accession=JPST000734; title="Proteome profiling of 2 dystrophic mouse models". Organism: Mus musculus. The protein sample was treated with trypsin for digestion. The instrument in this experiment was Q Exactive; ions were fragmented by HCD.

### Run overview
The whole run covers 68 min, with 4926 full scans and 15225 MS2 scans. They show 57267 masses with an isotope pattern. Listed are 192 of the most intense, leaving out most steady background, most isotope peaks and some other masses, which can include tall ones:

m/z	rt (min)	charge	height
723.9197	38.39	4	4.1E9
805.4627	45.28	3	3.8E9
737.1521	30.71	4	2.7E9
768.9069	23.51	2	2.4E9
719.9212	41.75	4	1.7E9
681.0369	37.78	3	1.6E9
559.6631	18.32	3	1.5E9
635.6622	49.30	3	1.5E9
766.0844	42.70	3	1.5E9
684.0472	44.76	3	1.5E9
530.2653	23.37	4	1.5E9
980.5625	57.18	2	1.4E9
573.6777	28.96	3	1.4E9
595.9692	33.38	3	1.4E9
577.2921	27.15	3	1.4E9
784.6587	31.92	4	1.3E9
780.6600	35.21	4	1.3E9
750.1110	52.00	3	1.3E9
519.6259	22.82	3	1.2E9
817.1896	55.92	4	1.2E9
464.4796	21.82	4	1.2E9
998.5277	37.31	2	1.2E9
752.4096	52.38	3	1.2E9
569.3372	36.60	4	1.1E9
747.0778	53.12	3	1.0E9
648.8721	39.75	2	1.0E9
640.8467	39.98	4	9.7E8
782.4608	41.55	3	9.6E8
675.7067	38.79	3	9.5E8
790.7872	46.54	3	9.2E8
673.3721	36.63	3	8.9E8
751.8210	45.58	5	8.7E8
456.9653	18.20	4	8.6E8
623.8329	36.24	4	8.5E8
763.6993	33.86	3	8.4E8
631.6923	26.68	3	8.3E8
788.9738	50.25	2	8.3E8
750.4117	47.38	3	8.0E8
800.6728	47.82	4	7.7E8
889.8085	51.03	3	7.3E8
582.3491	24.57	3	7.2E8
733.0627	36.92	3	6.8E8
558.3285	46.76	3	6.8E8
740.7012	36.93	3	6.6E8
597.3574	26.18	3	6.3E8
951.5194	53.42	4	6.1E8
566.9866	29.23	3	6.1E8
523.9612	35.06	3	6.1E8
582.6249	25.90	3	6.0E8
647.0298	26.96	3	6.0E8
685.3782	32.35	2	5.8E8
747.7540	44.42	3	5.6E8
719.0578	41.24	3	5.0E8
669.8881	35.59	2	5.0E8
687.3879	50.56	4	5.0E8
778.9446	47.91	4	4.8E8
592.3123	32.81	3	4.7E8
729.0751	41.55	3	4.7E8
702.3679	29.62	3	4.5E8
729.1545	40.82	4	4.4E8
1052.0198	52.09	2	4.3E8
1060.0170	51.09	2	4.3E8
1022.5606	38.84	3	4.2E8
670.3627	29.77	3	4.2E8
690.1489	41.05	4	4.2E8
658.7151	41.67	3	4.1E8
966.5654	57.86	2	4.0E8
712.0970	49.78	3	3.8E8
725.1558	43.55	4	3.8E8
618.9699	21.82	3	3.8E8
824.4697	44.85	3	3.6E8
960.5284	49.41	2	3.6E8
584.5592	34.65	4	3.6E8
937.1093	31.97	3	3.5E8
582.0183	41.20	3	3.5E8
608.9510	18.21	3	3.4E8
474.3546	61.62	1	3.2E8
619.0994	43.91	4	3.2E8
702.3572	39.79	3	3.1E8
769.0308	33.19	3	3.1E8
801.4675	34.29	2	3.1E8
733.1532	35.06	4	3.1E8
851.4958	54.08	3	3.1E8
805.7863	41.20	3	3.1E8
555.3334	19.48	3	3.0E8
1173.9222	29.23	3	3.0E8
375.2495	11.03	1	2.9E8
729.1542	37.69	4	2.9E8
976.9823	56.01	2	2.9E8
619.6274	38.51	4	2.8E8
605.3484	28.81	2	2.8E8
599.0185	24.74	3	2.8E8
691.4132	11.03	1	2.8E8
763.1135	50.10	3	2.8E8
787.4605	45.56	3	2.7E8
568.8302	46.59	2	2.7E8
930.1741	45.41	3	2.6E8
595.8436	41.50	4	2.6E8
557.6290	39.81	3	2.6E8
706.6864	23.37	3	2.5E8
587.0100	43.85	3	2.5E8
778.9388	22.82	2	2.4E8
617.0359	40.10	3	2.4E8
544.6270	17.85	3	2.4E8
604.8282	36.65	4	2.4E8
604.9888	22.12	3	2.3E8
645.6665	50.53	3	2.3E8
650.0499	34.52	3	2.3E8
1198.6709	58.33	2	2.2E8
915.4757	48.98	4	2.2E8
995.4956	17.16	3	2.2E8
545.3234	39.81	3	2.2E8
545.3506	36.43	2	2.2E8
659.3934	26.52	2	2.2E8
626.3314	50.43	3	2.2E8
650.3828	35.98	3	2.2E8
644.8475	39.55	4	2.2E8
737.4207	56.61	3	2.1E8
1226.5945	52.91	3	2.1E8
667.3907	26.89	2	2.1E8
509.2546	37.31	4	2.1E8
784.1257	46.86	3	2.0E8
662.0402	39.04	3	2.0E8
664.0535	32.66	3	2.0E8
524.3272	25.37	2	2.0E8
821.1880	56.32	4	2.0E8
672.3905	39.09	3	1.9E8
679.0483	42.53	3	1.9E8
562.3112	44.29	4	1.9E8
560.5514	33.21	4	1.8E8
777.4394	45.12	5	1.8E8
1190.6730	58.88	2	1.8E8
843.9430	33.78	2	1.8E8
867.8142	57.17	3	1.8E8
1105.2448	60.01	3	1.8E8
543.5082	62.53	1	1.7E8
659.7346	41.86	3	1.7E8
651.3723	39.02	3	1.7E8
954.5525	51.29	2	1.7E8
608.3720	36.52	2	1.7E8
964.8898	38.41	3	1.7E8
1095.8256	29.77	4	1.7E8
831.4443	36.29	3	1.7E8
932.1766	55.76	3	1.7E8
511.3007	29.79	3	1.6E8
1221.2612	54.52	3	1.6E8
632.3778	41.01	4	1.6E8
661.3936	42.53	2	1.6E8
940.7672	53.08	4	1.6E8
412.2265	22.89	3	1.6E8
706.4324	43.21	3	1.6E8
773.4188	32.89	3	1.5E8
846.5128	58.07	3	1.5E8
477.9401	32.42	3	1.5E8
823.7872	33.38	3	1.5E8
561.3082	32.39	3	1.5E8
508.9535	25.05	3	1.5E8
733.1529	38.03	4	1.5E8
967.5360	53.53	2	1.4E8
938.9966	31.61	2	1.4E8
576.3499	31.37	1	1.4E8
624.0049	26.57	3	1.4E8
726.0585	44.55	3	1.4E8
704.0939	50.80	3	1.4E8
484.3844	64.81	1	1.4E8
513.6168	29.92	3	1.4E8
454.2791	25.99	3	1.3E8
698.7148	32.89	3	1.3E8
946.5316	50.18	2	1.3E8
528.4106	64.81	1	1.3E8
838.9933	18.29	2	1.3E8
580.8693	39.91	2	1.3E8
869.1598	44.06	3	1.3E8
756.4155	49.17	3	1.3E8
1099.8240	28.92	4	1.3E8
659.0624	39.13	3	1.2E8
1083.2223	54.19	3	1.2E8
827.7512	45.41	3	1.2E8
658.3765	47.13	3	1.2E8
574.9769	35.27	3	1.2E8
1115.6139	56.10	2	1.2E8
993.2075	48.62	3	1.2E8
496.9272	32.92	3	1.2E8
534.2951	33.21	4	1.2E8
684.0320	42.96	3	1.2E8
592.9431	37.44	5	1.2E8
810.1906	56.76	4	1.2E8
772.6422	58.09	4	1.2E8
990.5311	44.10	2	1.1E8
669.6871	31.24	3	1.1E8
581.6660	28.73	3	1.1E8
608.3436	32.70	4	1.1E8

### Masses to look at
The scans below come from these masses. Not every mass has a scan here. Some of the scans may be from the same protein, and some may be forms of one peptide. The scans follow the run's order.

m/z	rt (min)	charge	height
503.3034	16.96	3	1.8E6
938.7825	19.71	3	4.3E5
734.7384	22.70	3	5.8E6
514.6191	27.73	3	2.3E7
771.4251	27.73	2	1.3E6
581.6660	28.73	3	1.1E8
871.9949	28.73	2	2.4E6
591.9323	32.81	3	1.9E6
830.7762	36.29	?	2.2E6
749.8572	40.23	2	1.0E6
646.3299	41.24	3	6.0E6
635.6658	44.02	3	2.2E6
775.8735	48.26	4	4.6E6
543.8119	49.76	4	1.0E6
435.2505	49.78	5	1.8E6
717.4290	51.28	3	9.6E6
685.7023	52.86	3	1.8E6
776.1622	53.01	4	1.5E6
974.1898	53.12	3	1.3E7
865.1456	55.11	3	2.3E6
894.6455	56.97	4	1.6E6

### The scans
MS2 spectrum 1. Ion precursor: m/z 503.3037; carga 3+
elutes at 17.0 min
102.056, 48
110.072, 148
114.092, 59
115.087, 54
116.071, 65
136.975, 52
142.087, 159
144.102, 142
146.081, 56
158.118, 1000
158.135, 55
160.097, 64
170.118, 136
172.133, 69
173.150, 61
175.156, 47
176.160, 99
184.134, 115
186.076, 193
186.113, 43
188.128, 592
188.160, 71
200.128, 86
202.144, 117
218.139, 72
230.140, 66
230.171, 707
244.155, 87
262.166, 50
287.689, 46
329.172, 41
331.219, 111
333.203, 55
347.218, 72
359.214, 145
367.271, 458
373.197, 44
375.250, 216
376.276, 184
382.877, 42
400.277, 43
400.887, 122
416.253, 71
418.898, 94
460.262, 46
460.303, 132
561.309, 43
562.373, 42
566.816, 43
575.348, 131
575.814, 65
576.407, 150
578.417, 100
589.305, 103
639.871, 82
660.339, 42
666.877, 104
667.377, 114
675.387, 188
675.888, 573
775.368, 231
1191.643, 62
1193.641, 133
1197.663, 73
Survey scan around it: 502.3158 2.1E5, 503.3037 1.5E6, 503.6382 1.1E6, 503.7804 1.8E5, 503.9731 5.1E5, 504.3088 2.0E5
Suggested sequence: (tmt)-ETEADK(tmt)K(tmt)
Assignment confidence: confident, 99%
Fragment assignments: 102.06 = Imm-E, 230.17 = tag ion, 331.22 = a1, 359.21 = b1, 367.27 = y2²⁺, 376.28 = y1, 460.26 = b2, 460.30 = y4²⁺, 561.31 = a3, 566.82 = b6²⁺, 575.35 = y6²⁺, 589.31 = b3, 660.34 = b4, 775.37 = b5

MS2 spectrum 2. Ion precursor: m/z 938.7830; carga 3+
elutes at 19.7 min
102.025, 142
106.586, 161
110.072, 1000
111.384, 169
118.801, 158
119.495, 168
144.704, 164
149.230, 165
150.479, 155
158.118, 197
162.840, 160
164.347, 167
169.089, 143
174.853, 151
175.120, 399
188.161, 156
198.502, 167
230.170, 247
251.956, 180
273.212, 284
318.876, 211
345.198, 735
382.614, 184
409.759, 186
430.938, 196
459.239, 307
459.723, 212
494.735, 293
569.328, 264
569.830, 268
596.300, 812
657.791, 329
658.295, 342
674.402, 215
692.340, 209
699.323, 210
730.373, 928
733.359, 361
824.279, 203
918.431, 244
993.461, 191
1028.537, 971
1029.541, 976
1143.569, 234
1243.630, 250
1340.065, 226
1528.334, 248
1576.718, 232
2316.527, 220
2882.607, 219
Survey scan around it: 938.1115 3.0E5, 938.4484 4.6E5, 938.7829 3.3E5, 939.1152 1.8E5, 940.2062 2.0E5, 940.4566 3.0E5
Suggested sequence: (tmt)-DNHHQGSHGDGAQVN(deam)GIQPEEISR with an M+2 precursor
Assignment confidence: probable, 90%
Fragment assignments: 110.07 = Imm-H, 175.12 = y1, 230.17 = tag ion, 345.20 = b1, 459.24 = b2, 459.72 = b6²⁺, 596.30 = b3, 657.79 = b10²⁺, 658.30 = b10²⁺ 13C, 730.37 = y6, 733.36 = b4, 918.43 = b6, 1028.54 = y9, 1029.54 = y9 13C, 1143.57 = y10

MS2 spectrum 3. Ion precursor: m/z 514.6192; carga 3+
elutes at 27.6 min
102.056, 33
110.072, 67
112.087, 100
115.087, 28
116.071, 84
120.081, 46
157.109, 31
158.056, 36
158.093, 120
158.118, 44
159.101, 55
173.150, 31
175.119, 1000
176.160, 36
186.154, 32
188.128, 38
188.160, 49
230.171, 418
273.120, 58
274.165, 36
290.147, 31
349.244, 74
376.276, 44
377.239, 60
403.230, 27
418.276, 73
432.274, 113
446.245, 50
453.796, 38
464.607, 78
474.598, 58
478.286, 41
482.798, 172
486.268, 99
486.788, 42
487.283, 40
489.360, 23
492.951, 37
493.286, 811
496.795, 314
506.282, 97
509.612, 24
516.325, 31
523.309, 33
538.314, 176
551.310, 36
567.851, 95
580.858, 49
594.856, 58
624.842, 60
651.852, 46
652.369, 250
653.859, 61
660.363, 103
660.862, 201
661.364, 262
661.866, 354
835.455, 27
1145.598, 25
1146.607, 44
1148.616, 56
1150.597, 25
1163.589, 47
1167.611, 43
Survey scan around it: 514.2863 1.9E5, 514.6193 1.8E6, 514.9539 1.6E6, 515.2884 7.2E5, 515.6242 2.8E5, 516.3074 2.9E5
Suggested sequence: (tmt)-FEK(tmt)EM(ox)IDR
Assignment confidence: confident, 99%
Fragment assignments: 102.06 = Imm-E, 112.09 = Imm-R-NH3, 120.08 = Imm-F, 157.11 = y1-H2O, 158.09 = y1-NH3, 175.12 = y1, 230.17 = tag ion, 273.12 = y2-NH3, 290.15 = y2, 349.24 = a1, 377.24 = b1, 403.23 = y3, 432.27 = b3²⁺, 478.29 = a2, 486.27 = y4-CH4SO, 493.29 = parent-CH4SO³⁺, 496.80 = b4²⁺, 506.28 = b2

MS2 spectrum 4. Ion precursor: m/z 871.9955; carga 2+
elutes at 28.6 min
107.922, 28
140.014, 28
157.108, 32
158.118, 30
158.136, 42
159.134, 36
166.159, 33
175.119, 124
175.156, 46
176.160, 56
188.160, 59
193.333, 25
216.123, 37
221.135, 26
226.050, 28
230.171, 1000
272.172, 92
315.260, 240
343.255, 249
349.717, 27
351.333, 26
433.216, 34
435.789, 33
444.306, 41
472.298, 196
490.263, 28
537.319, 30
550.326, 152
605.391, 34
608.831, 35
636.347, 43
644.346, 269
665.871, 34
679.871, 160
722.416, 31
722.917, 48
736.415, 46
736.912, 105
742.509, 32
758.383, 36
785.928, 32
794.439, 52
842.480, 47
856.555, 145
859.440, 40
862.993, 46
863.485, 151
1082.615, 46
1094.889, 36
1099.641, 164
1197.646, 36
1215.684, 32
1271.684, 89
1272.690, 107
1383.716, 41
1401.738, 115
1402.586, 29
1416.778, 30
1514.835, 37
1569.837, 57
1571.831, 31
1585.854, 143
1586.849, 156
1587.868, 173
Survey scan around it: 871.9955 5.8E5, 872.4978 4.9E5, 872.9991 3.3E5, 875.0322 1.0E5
Suggested sequence: (tmt)-IEGDNENK(tmt)LPR
Assignment confidence: confident, 99%
Fragment assignments: 157.11 = y1-H2O, 175.12 = y1, 230.17 = tag ion, 272.17 = y2, 315.26 = a1, 343.26 = b1, 444.31 = a2, 472.30 = b2, 550.33 = y7²⁺, 636.35 = y9²⁺, 644.35 = b4, 679.87 = b8²⁺, 736.42 = b9²⁺, 742.51 = y4, 758.38 = b5, 856.56 = y5, 862.99 = parent-H2O²⁺, 863.49 = parent-NH3²⁺, 1082.62 = y7-NH3, 1099.64 = y7, 1197.65 = y8-NH3, 1271.68 = y9, 1272.69 = y9 13C, 1383.72 = y10-NH3

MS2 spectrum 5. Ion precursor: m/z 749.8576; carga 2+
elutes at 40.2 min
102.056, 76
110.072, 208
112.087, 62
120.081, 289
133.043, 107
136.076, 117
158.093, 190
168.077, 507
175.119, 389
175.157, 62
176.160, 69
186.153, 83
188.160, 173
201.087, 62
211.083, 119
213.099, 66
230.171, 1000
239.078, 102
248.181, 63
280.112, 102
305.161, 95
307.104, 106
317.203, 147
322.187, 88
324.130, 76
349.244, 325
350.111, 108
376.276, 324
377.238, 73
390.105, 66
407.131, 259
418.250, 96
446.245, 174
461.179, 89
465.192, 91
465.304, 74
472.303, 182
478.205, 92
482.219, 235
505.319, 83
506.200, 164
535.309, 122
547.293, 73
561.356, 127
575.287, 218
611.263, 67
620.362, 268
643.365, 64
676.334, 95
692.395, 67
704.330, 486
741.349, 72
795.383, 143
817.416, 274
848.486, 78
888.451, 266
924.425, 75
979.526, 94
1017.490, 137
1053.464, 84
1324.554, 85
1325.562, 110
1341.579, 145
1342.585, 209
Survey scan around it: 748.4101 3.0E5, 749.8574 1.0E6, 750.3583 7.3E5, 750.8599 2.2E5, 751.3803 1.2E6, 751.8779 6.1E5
Suggested sequence: (tmt)-SEEELAEC(cam)FR
Assignment confidence: confident, 99%
Fragment assignments: 102.06 = Imm-E, 112.09 = Imm-R-NH3, 120.08 = Imm-F, 133.04 = Imm-C(cam), 158.09 = y1-NH3, 175.12 = y1, 230.17 = tag ion, 305.16 = y2-NH3, 317.20 = b1, 322.19 = y2, 418.25 = a2, 446.25 = b2, 465.19 = y3-NH3, 482.22 = y3, 547.29 = a3, 575.29 = b3, 611.26 = y4, 676.33 = a4, 704.33 = b4, 741.35 = parent-NH3²⁺, 795.38 = y6, 817.42 = b5, 888.45 = b6, 924.43 = y7, 1017.49 = b7, 1053.46 = y8

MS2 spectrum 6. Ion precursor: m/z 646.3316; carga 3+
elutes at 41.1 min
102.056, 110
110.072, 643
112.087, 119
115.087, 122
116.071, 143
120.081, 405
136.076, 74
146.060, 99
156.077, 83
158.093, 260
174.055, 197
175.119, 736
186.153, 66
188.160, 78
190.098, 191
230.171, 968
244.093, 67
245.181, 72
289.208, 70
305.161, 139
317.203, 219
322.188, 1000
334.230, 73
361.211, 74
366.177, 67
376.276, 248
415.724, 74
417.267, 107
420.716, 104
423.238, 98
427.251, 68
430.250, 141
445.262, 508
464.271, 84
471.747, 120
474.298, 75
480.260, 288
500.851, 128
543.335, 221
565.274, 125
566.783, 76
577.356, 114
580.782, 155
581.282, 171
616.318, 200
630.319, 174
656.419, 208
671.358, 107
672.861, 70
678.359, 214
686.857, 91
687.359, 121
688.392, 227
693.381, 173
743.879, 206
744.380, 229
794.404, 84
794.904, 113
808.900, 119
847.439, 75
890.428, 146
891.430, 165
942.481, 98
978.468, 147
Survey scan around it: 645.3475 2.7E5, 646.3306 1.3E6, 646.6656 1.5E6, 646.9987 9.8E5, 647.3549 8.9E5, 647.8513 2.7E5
Suggested sequence: (tmt)-SQPERDW(diox)VLNEFR
Assignment confidence: probable, 90%
Fragment assignments: 102.06 = Imm-E, 112.09 = Imm-R-NH3, 120.08 = Imm-F, 158.09 = y1-NH3, 175.12 = y1, 230.17 = tag ion, 244.09 = int(NE), 289.21 = a1, 305.16 = y2-NH3, 317.20 = b1, 322.19 = y2, 417.27 = a2, 427.25 = b2-H2O, 445.26 = b2, 471.75 = b6²⁺, 565.27 = y4, 580.78 = b7²⁺, 581.28 = b7²⁺ 13C, 630.32 = b8²⁺, 671.36 = b4, 678.36 = y5, 686.86 = b9²⁺, 687.36 = b9²⁺ 13C, 743.88 = b10²⁺, 744.38 = b10²⁺ 13C, 942.48 = b6, 978.47 = y7-NH3

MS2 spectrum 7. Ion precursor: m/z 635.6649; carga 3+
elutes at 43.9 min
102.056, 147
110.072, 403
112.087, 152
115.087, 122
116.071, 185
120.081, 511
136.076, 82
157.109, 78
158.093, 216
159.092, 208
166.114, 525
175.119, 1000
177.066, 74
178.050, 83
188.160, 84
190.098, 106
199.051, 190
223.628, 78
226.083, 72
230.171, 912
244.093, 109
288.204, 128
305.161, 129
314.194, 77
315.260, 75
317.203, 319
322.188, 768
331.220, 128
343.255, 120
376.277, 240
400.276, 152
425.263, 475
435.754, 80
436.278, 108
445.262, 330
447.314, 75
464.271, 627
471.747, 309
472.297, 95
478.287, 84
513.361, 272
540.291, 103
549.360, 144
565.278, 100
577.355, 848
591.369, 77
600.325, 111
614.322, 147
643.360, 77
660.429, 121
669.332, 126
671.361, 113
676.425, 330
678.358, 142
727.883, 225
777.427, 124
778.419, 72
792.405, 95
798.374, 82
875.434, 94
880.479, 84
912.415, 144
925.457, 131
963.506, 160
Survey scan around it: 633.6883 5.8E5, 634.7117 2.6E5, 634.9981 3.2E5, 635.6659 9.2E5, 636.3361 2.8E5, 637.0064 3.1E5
Against scan 6, this peptide measures about 32.00 Da lighter. The peaks in common include that scan's b1, b2, b4, b6²⁺, y1, y2, y4 and y5. Moved by the same mass, divided by the ion's charge: that scan's b8²⁺ to 614.32, b10²⁺ to 727.88.
Suggested sequence: (tmt)-SQPERDWVLNEFR
Assignment confidence: confident, 99%
Fragment assignments: 102.06 = Imm-E, 112.09 = Imm-R-NH3, 120.08 = Imm-F, 157.11 = y1-H2O, 158.09 = y1-NH3, 159.09 = Imm-W, 175.12 = y1, 230.17 = tag ion, 305.16 = y2-NH3, 317.20 = b1, 322.19 = y2, 445.26 = b2, 471.75 = b6²⁺, 565.28 = y4, 614.32 = b8²⁺, 643.36 = a4, 671.36 = b4, 678.36 = y5, 727.88 = b10²⁺, 777.43 = y6, 792.41 = b11²⁺, 925.46 = b6-NH3, 963.51 = y7

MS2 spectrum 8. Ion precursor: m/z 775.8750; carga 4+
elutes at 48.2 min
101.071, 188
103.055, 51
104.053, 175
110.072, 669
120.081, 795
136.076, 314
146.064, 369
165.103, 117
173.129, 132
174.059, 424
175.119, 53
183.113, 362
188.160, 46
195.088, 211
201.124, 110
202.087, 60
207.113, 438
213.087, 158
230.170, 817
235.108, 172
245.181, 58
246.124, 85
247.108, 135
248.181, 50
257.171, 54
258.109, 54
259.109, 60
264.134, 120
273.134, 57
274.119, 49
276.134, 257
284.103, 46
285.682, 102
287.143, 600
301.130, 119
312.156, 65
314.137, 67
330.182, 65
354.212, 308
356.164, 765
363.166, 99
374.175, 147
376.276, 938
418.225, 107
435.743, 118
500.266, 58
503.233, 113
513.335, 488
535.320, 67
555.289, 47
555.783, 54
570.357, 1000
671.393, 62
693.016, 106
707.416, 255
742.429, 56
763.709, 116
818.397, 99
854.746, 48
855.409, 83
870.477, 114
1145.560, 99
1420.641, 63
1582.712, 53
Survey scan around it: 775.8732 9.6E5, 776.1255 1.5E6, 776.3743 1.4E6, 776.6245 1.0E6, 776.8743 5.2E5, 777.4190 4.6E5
Suggested sequence: (ac)-MLSFQYPDVYRDETSVQEYHGHK(tmt)
Assignment confidence: confident, 99%
Fragment assignments: 101.07 = Imm-Q, 104.05 = Imm-M, 110.07 = Imm-H, 120.08 = Imm-F, 136.08 = Imm-Y, 146.06 = a1, 173.13 = int(LS-CO), 174.06 = b1, 183.11 = int(LS-H2O), 195.09 = int(HG), 201.12 = int(LS), 207.11 = int(SF-CO), 213.09 = int(PD), 230.17 = tag ion, 235.11 = int(SF), 257.17 = y2²⁺, 258.11 = int(QE), 273.13 = int(YH-CO), 276.13 = int(FQ), 285.68 = y3²⁺, 287.14 = b2, 301.13 = int(YH), 312.16 = int(PDV), 354.21 = y4²⁺, 356.16 = b3-H2O, 363.17 = int(SFQ), 374.18 = b3, 376.28 = y1, 435.74 = y5²⁺, 500.27 = y6²⁺, 503.23 = b4-H2O, 513.34 = y2, 555.29 = y7-H2O²⁺, 555.78 = y7-NH3²⁺, 570.36 = y3, 693.02 = y15³⁺, 707.42 = y4, 763.71 = y17³⁺, 870.48 = y5

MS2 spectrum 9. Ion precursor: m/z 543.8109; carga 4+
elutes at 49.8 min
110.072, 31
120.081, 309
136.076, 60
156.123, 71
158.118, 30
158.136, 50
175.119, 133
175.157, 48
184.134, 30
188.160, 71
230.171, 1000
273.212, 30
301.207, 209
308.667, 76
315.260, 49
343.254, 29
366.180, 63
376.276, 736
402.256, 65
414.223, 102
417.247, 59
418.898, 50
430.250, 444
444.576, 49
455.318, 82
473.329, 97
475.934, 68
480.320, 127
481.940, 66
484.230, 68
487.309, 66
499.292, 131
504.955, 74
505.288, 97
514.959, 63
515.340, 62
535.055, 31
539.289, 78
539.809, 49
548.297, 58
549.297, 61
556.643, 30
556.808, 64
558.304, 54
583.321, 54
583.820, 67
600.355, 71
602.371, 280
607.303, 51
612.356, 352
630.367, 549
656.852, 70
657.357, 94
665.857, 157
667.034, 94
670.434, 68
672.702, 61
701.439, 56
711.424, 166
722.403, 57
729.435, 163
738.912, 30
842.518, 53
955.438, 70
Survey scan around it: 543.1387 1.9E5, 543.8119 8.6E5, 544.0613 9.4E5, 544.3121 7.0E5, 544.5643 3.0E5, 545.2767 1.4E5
Suggested sequence: (tmt)-AELSVIFADK(tmt)PEK(tmt) plus a calcium ion in place of two protons (+37.947 Da), site not determined
Assignment confidence: probable, 90%
Fragment assignments: 120.08 = Imm-F, 230.17 = tag ion, 273.21 = a1, 301.21 = b1, 376.28 = y1, 402.26 = a2, 430.25 = b2, 455.32 = int(K(tmt)P), 480.32 = y4²⁺, 481.94 = y8³⁺, 487.31 = y2-H2O, 514.96 = y9³⁺, 515.34 = a3, 548.30 = y5-NH3²⁺, 556.81 = y5²⁺, 583.32 = y6-H2O²⁺, 583.82 = y6-H2O²⁺ 13C, 602.37 = y3, 612.36 = b4-H2O, 630.37 = b4, 656.85 = y7-H2O²⁺, 657.36 = y7-H2O²⁺ 13C, 665.86 = y7²⁺, 701.44 = a5, 711.42 = b5-H2O, 722.40 = y8²⁺, 729.44 = b5, 842.52 = b6

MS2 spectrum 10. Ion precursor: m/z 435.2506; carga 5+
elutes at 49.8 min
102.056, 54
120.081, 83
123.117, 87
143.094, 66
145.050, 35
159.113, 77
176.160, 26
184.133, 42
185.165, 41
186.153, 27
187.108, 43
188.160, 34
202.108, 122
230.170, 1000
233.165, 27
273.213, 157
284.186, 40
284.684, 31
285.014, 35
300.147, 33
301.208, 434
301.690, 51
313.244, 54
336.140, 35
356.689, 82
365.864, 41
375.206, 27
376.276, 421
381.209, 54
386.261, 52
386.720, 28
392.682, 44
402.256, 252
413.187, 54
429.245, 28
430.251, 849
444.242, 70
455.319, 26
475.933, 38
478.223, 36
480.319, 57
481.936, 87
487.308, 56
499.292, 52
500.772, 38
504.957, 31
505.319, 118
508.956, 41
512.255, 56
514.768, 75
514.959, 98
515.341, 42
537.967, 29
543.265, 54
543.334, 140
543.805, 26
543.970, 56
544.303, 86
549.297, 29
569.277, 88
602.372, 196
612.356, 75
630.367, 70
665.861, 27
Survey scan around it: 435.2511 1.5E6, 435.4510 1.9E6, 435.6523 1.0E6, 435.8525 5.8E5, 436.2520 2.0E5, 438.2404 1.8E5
Same neutral mass as scan 9, in a different charge state and at about the same time. Shared peaks include that scan's b2, b4, y1, y3, y4²⁺, y7²⁺, y8³⁺ and y9³⁺.
Suggested sequence: (tmt)-AELSVIFADK(tmt)PEK(tmt) and a calcium ion in place of two protons (+37.947 Da), position not fixed by the fragments
Assignment confidence: probable, 90%
Fragment assignments: 102.06 = Imm-E, 120.08 = Imm-F, 159.11 = int(SV-CO), 187.11 = int(SV), 230.17 = tag ion, 273.21 = a1, 301.21 = b1, 301.69 = y3²⁺, 376.28 = y1, 402.26 = a2, 430.25 = b2, 444.24 = y7³⁺, 455.32 = int(K(tmt)P), 480.32 = y4²⁺, 481.94 = y8³⁺, 487.31 = y2-H2O, 505.32 = y2, 514.96 = y9³⁺, 515.34 = a3, 543.33 = b3, 543.97 = y10³⁺, 544.30 = y10³⁺ 13C, 602.37 = y3, 612.36 = b4-H2O, 630.37 = b4, 665.86 = y7²⁺

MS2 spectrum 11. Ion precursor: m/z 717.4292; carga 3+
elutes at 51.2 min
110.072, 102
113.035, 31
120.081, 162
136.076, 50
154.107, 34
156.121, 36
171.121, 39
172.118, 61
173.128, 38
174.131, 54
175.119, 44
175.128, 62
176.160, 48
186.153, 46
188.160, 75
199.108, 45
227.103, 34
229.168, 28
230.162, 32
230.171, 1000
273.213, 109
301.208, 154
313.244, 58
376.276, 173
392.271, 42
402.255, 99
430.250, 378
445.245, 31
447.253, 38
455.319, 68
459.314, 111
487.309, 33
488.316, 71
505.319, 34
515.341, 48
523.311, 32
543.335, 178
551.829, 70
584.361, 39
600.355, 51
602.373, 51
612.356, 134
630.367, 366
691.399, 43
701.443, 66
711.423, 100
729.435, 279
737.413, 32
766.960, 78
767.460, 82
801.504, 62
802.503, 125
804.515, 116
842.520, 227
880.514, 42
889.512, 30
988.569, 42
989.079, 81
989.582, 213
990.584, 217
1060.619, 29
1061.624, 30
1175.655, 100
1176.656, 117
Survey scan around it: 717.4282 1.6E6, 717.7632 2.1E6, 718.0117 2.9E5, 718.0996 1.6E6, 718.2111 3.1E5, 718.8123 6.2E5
Compared with scan 9, this peptide measures about 21.95 Da lighter. Recurring here: scan 9's b1, b2, b4, b5, b6 and y1. Moved by the same mass, divided by the ion's charge: that scan's y8²⁺ to 711.42.
Suggested sequence: (tmt)-AELSVIFADK(tmt)P(ox)EK(tmt)
Assignment confidence: probable, 90%
Fragment assignments: 120.08 = Imm-F, 230.17 = tag ion, 273.21 = a1, 301.21 = b1, 376.28 = y1, 402.26 = a2, 430.25 = b2, 487.31 = y2-H2O, 488.32 = y4²⁺, 505.32 = y2, 515.34 = a3, 543.34 = b3, 600.36 = y3-H2O, 602.37 = a4, 612.36 = b4-H2O, 630.37 = b4, 691.40 = int(FADK(tmt)), 701.44 = a5, 711.42 = y8²⁺, 729.44 = b5, 766.96 = b10²⁺, 767.46 = b10²⁺ 13C, 842.52 = b6, 989.58 = b7, 990.58 = b7 13C, 1060.62 = b8, 1061.62 = b8 13C, 1175.66 = b9, 1176.66 = b9 13C

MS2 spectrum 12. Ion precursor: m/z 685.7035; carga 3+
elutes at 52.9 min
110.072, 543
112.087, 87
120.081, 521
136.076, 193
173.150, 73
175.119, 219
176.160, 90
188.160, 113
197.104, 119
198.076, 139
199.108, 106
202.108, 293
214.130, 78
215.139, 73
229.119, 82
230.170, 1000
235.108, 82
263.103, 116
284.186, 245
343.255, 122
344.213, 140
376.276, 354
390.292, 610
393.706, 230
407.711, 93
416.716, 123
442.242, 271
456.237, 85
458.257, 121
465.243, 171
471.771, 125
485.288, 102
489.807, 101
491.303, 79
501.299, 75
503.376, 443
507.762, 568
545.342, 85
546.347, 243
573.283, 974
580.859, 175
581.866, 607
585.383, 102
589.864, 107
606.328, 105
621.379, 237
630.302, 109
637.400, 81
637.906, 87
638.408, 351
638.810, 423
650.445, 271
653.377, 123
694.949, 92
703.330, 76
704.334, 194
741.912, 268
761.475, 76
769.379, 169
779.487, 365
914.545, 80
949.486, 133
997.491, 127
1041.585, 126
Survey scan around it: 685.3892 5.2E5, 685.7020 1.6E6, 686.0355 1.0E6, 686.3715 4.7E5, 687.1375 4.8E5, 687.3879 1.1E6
Suggested sequence: no confident match

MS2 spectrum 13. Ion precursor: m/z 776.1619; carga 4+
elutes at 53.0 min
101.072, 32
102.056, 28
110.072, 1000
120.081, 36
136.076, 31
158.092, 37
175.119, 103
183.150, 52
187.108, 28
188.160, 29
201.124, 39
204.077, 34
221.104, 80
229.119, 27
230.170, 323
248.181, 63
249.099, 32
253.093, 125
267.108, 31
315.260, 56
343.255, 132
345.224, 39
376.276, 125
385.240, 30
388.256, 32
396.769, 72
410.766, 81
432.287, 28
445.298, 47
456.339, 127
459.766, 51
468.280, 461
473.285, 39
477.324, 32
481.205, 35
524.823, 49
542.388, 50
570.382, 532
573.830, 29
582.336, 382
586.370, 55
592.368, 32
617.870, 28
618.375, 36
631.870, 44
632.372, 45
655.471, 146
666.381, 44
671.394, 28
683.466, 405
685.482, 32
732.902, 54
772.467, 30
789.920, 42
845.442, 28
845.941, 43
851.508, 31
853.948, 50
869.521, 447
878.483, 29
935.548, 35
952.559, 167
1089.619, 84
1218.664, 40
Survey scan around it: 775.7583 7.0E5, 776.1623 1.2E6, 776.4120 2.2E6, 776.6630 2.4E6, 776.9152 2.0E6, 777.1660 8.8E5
Suggested sequence: (tmt)-LLNLHDLDVSDNQLEHM(ox)PSVIQGLR
Assignment confidence: confident, 99%
Fragment assignments: 101.07 = Imm-Q, 102.06 = Imm-E, 110.07 = Imm-H, 158.09 = y1-NH3, 175.12 = y1, 187.11 = int(VS), 201.12 = int(DL-CO), 229.12 = int(DL), 230.17 = tag ion, 249.10 = int(EH-H2O), 253.09 = int(HD), 267.11 = int(EH), 315.26 = a1, 343.26 = b1, 345.22 = y3, 410.77 = b5²⁺, 456.34 = b2, 459.77 = b6-NH3²⁺, 468.28 = b6²⁺, 473.29 = y4, 481.21 = int(HDLD), 524.82 = b7²⁺, 542.39 = a3, 570.38 = b3, 582.34 = b8²⁺, 586.37 = y5, 631.87 = b9²⁺, 632.37 = b9²⁺ 13C, 655.47 = a4, 666.38 = b10-H2O²⁺, 683.47 = b4, 732.90 = b11²⁺, 772.47 = y7, 789.92 = b12²⁺, 845.44 = b13-NH3²⁺, 845.94 = b13-NH3²⁺ 13C, 851.51 = y8-H2O, 853.95 = b13²⁺, 869.52 = y8, 935.55 = b6, 952.56 = y9-CH4SO, 1089.62 = y10-CH4SO, 1218.66 = y11-CH4SO

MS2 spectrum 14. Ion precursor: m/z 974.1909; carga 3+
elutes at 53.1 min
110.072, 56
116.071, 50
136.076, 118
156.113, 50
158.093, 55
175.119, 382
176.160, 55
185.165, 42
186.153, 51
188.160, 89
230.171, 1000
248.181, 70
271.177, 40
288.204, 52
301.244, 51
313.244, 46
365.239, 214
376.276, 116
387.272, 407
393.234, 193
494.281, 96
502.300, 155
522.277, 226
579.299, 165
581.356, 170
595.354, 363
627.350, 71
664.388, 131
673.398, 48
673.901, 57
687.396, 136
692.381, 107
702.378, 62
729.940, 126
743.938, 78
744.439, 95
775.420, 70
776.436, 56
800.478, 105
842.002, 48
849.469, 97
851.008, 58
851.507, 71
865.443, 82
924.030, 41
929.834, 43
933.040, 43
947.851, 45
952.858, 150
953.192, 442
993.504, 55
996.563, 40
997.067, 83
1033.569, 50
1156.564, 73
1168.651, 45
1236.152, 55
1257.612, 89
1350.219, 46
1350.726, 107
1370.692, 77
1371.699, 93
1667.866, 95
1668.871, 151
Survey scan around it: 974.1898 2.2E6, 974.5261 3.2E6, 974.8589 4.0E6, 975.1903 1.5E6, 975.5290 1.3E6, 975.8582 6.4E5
Suggested sequence: (tmt)-YEGLM(ox)GK(tmt)PSILTYQYAEDVIR
Assignment confidence: confident, 99%
Fragment assignments: 136.08 = Imm-Y, 158.09 = y1-NH3, 175.12 = y1, 230.17 = tag ion, 271.18 = y2-NH3, 288.20 = y2, 365.24 = a1, 387.27 = y3, 393.23 = b1, 494.28 = a2, 502.30 = y4, 522.28 = b2, 579.30 = b3, 627.35 = b7²⁺, 664.39 = a4, 692.38 = b4, 702.38 = y6, 775.42 = b5-CH4SO, 865.44 = y7, 952.86 = parent-CH4SO³⁺, 953.19 = parent-CH4SO³⁺ 13C, 993.50 = y8, 1156.56 = y9, 1257.61 = y10, 1370.69 = y11, 1371.70 = y11 13C, 1667.87 = y14, 1668.87 = y14 13C

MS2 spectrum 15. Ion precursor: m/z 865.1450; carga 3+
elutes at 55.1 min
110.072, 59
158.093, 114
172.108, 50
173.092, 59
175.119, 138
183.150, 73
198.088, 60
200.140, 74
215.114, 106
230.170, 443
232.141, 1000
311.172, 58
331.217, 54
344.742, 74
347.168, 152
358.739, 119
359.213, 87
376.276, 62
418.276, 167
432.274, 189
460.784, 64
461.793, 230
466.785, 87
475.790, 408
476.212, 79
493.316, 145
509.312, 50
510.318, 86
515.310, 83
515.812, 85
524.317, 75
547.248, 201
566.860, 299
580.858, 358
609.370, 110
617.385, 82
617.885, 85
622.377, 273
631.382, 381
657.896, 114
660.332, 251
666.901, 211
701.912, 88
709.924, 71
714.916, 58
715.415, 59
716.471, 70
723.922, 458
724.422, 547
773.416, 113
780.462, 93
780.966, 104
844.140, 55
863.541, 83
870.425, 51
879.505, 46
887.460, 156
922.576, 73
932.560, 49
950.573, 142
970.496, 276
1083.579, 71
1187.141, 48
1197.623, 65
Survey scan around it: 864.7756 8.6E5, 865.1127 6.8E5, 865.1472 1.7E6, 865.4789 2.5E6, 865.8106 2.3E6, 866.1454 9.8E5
Suggested sequence: (tmt)-EK(tmt)FSPLTANLM(ox)NLLAEN(deam)GR
Assignment confidence: confident, 99%
Fragment assignments: 158.09 = y1-NH3, 173.09 = int(TA), 175.12 = y1, 215.11 = y2-NH3, 230.17 = tag ion, 232.14 = y2, 331.22 = a1, 347.17 = y3, 358.74 = b2²⁺, 359.21 = b1, 432.27 = b3²⁺, 466.79 = b4-H2O²⁺, 475.79 = b4²⁺, 476.21 = y4, 515.31 = b5-H2O²⁺, 515.81 = b5-H2O²⁺ 13C, 524.32 = b5²⁺, 547.25 = y5, 580.86 = b6²⁺, 622.38 = b7-H2O²⁺, 631.38 = b7²⁺, 657.90 = b8-H2O²⁺, 660.33 = y6, 666.90 = b8²⁺, 714.92 = b9-H2O²⁺, 715.42 = b9-NH3²⁺, 716.47 = b2, 723.92 = b9²⁺, 724.42 = b9²⁺ 13C, 773.42 = y7, 780.46 = b10²⁺, 780.97 = b10²⁺ 13C, 863.54 = b3, 870.43 = y8-NH3, 887.46 = y8, 922.58 = a4, 932.56 = b4-H2O, 950.57 = b4, 970.50 = y9-CH4SO, 1083.58 = y10-CH4SO, 1197.62 = y11-CH4SO

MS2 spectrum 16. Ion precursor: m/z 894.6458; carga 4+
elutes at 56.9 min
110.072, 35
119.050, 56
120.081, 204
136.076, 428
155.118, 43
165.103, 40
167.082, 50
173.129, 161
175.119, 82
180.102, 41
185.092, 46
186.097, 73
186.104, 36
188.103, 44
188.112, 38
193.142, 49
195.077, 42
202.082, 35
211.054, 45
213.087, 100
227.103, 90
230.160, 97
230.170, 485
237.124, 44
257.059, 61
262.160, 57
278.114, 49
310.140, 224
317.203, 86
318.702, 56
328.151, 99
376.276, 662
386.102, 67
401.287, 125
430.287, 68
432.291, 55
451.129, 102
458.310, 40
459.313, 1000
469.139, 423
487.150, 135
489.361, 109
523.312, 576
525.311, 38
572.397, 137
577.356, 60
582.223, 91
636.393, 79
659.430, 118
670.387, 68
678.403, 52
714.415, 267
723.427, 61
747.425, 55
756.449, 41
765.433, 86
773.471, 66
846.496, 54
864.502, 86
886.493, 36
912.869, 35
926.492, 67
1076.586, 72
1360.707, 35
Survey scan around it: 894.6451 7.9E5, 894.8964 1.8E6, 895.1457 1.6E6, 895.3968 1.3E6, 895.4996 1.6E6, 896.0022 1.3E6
Suggested sequence: unknown

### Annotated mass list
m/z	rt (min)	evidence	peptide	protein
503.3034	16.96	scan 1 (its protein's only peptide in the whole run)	(tmt)-ETEADK(tmt)K(tmt)	Mrpl46 (rests on one peptide)
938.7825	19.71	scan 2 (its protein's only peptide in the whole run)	(tmt)-DNHHQGSHGDGAQVN(deam)GIQPEEISR with an M+2 precursor	Uso1 (rests on one peptide)
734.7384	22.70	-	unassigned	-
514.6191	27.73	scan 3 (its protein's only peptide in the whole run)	(tmt)-FEK(tmt)EM(ox)IDR	Decr1 (rests on one peptide)
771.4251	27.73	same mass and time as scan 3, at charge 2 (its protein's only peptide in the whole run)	(tmt)-FEK(tmt)EM(ox)IDR	Decr1 (rests on one peptide)
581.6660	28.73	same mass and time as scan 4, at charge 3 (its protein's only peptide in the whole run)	(tmt)-IEGDNENK(tmt)LPR	Fxr1 (rests on one peptide)
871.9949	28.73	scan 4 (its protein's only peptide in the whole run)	(tmt)-IEGDNENK(tmt)LPR	Fxr1 (rests on one peptide)
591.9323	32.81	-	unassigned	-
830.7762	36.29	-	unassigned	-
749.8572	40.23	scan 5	(tmt)-SEEELAEC(cam)FR	Tnnc2
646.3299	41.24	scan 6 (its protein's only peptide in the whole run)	(tmt)-SQPERDW(diox)VLNEFR	Ddx17 (rests on one peptide)
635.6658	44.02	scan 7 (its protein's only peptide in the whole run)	(tmt)-SQPERDWVLNEFR	Ddx17 (rests on one peptide)
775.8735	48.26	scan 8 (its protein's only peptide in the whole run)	(ac)-MLSFQYPDVYRDETSVQEYHGHK(tmt)	Prep (rests on one peptide)
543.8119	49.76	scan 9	(tmt)-AELSVIFADK(tmt)PEK(tmt) with a calcium ion in place of two protons (+37.947 Da) (unlocalised)	Acsl1
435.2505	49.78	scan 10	(tmt)-AELSVIFADK(tmt)PEK(tmt) + a calcium ion in place of two protons (+37.947 Da) (site open)	Acsl1
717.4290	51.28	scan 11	(tmt)-AELSVIFADK(tmt)P(ox)EK(tmt)	Acsl1
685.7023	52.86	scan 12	unassigned	-
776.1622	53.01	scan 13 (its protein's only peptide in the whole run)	(tmt)-LLNLHDLDVSDNQLEHM(ox)PSVIQGLR	Vasn (rests on one peptide)
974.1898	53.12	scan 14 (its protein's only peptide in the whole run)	(tmt)-YEGLM(ox)GK(tmt)PSILTYQYAEDVIR	Hdhd5 (rests on one peptide)
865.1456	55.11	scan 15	(tmt)-EK(tmt)FSPLTANLM(ox)NLLAEN(deam)GR	Atp5po
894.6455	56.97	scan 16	unassigned	-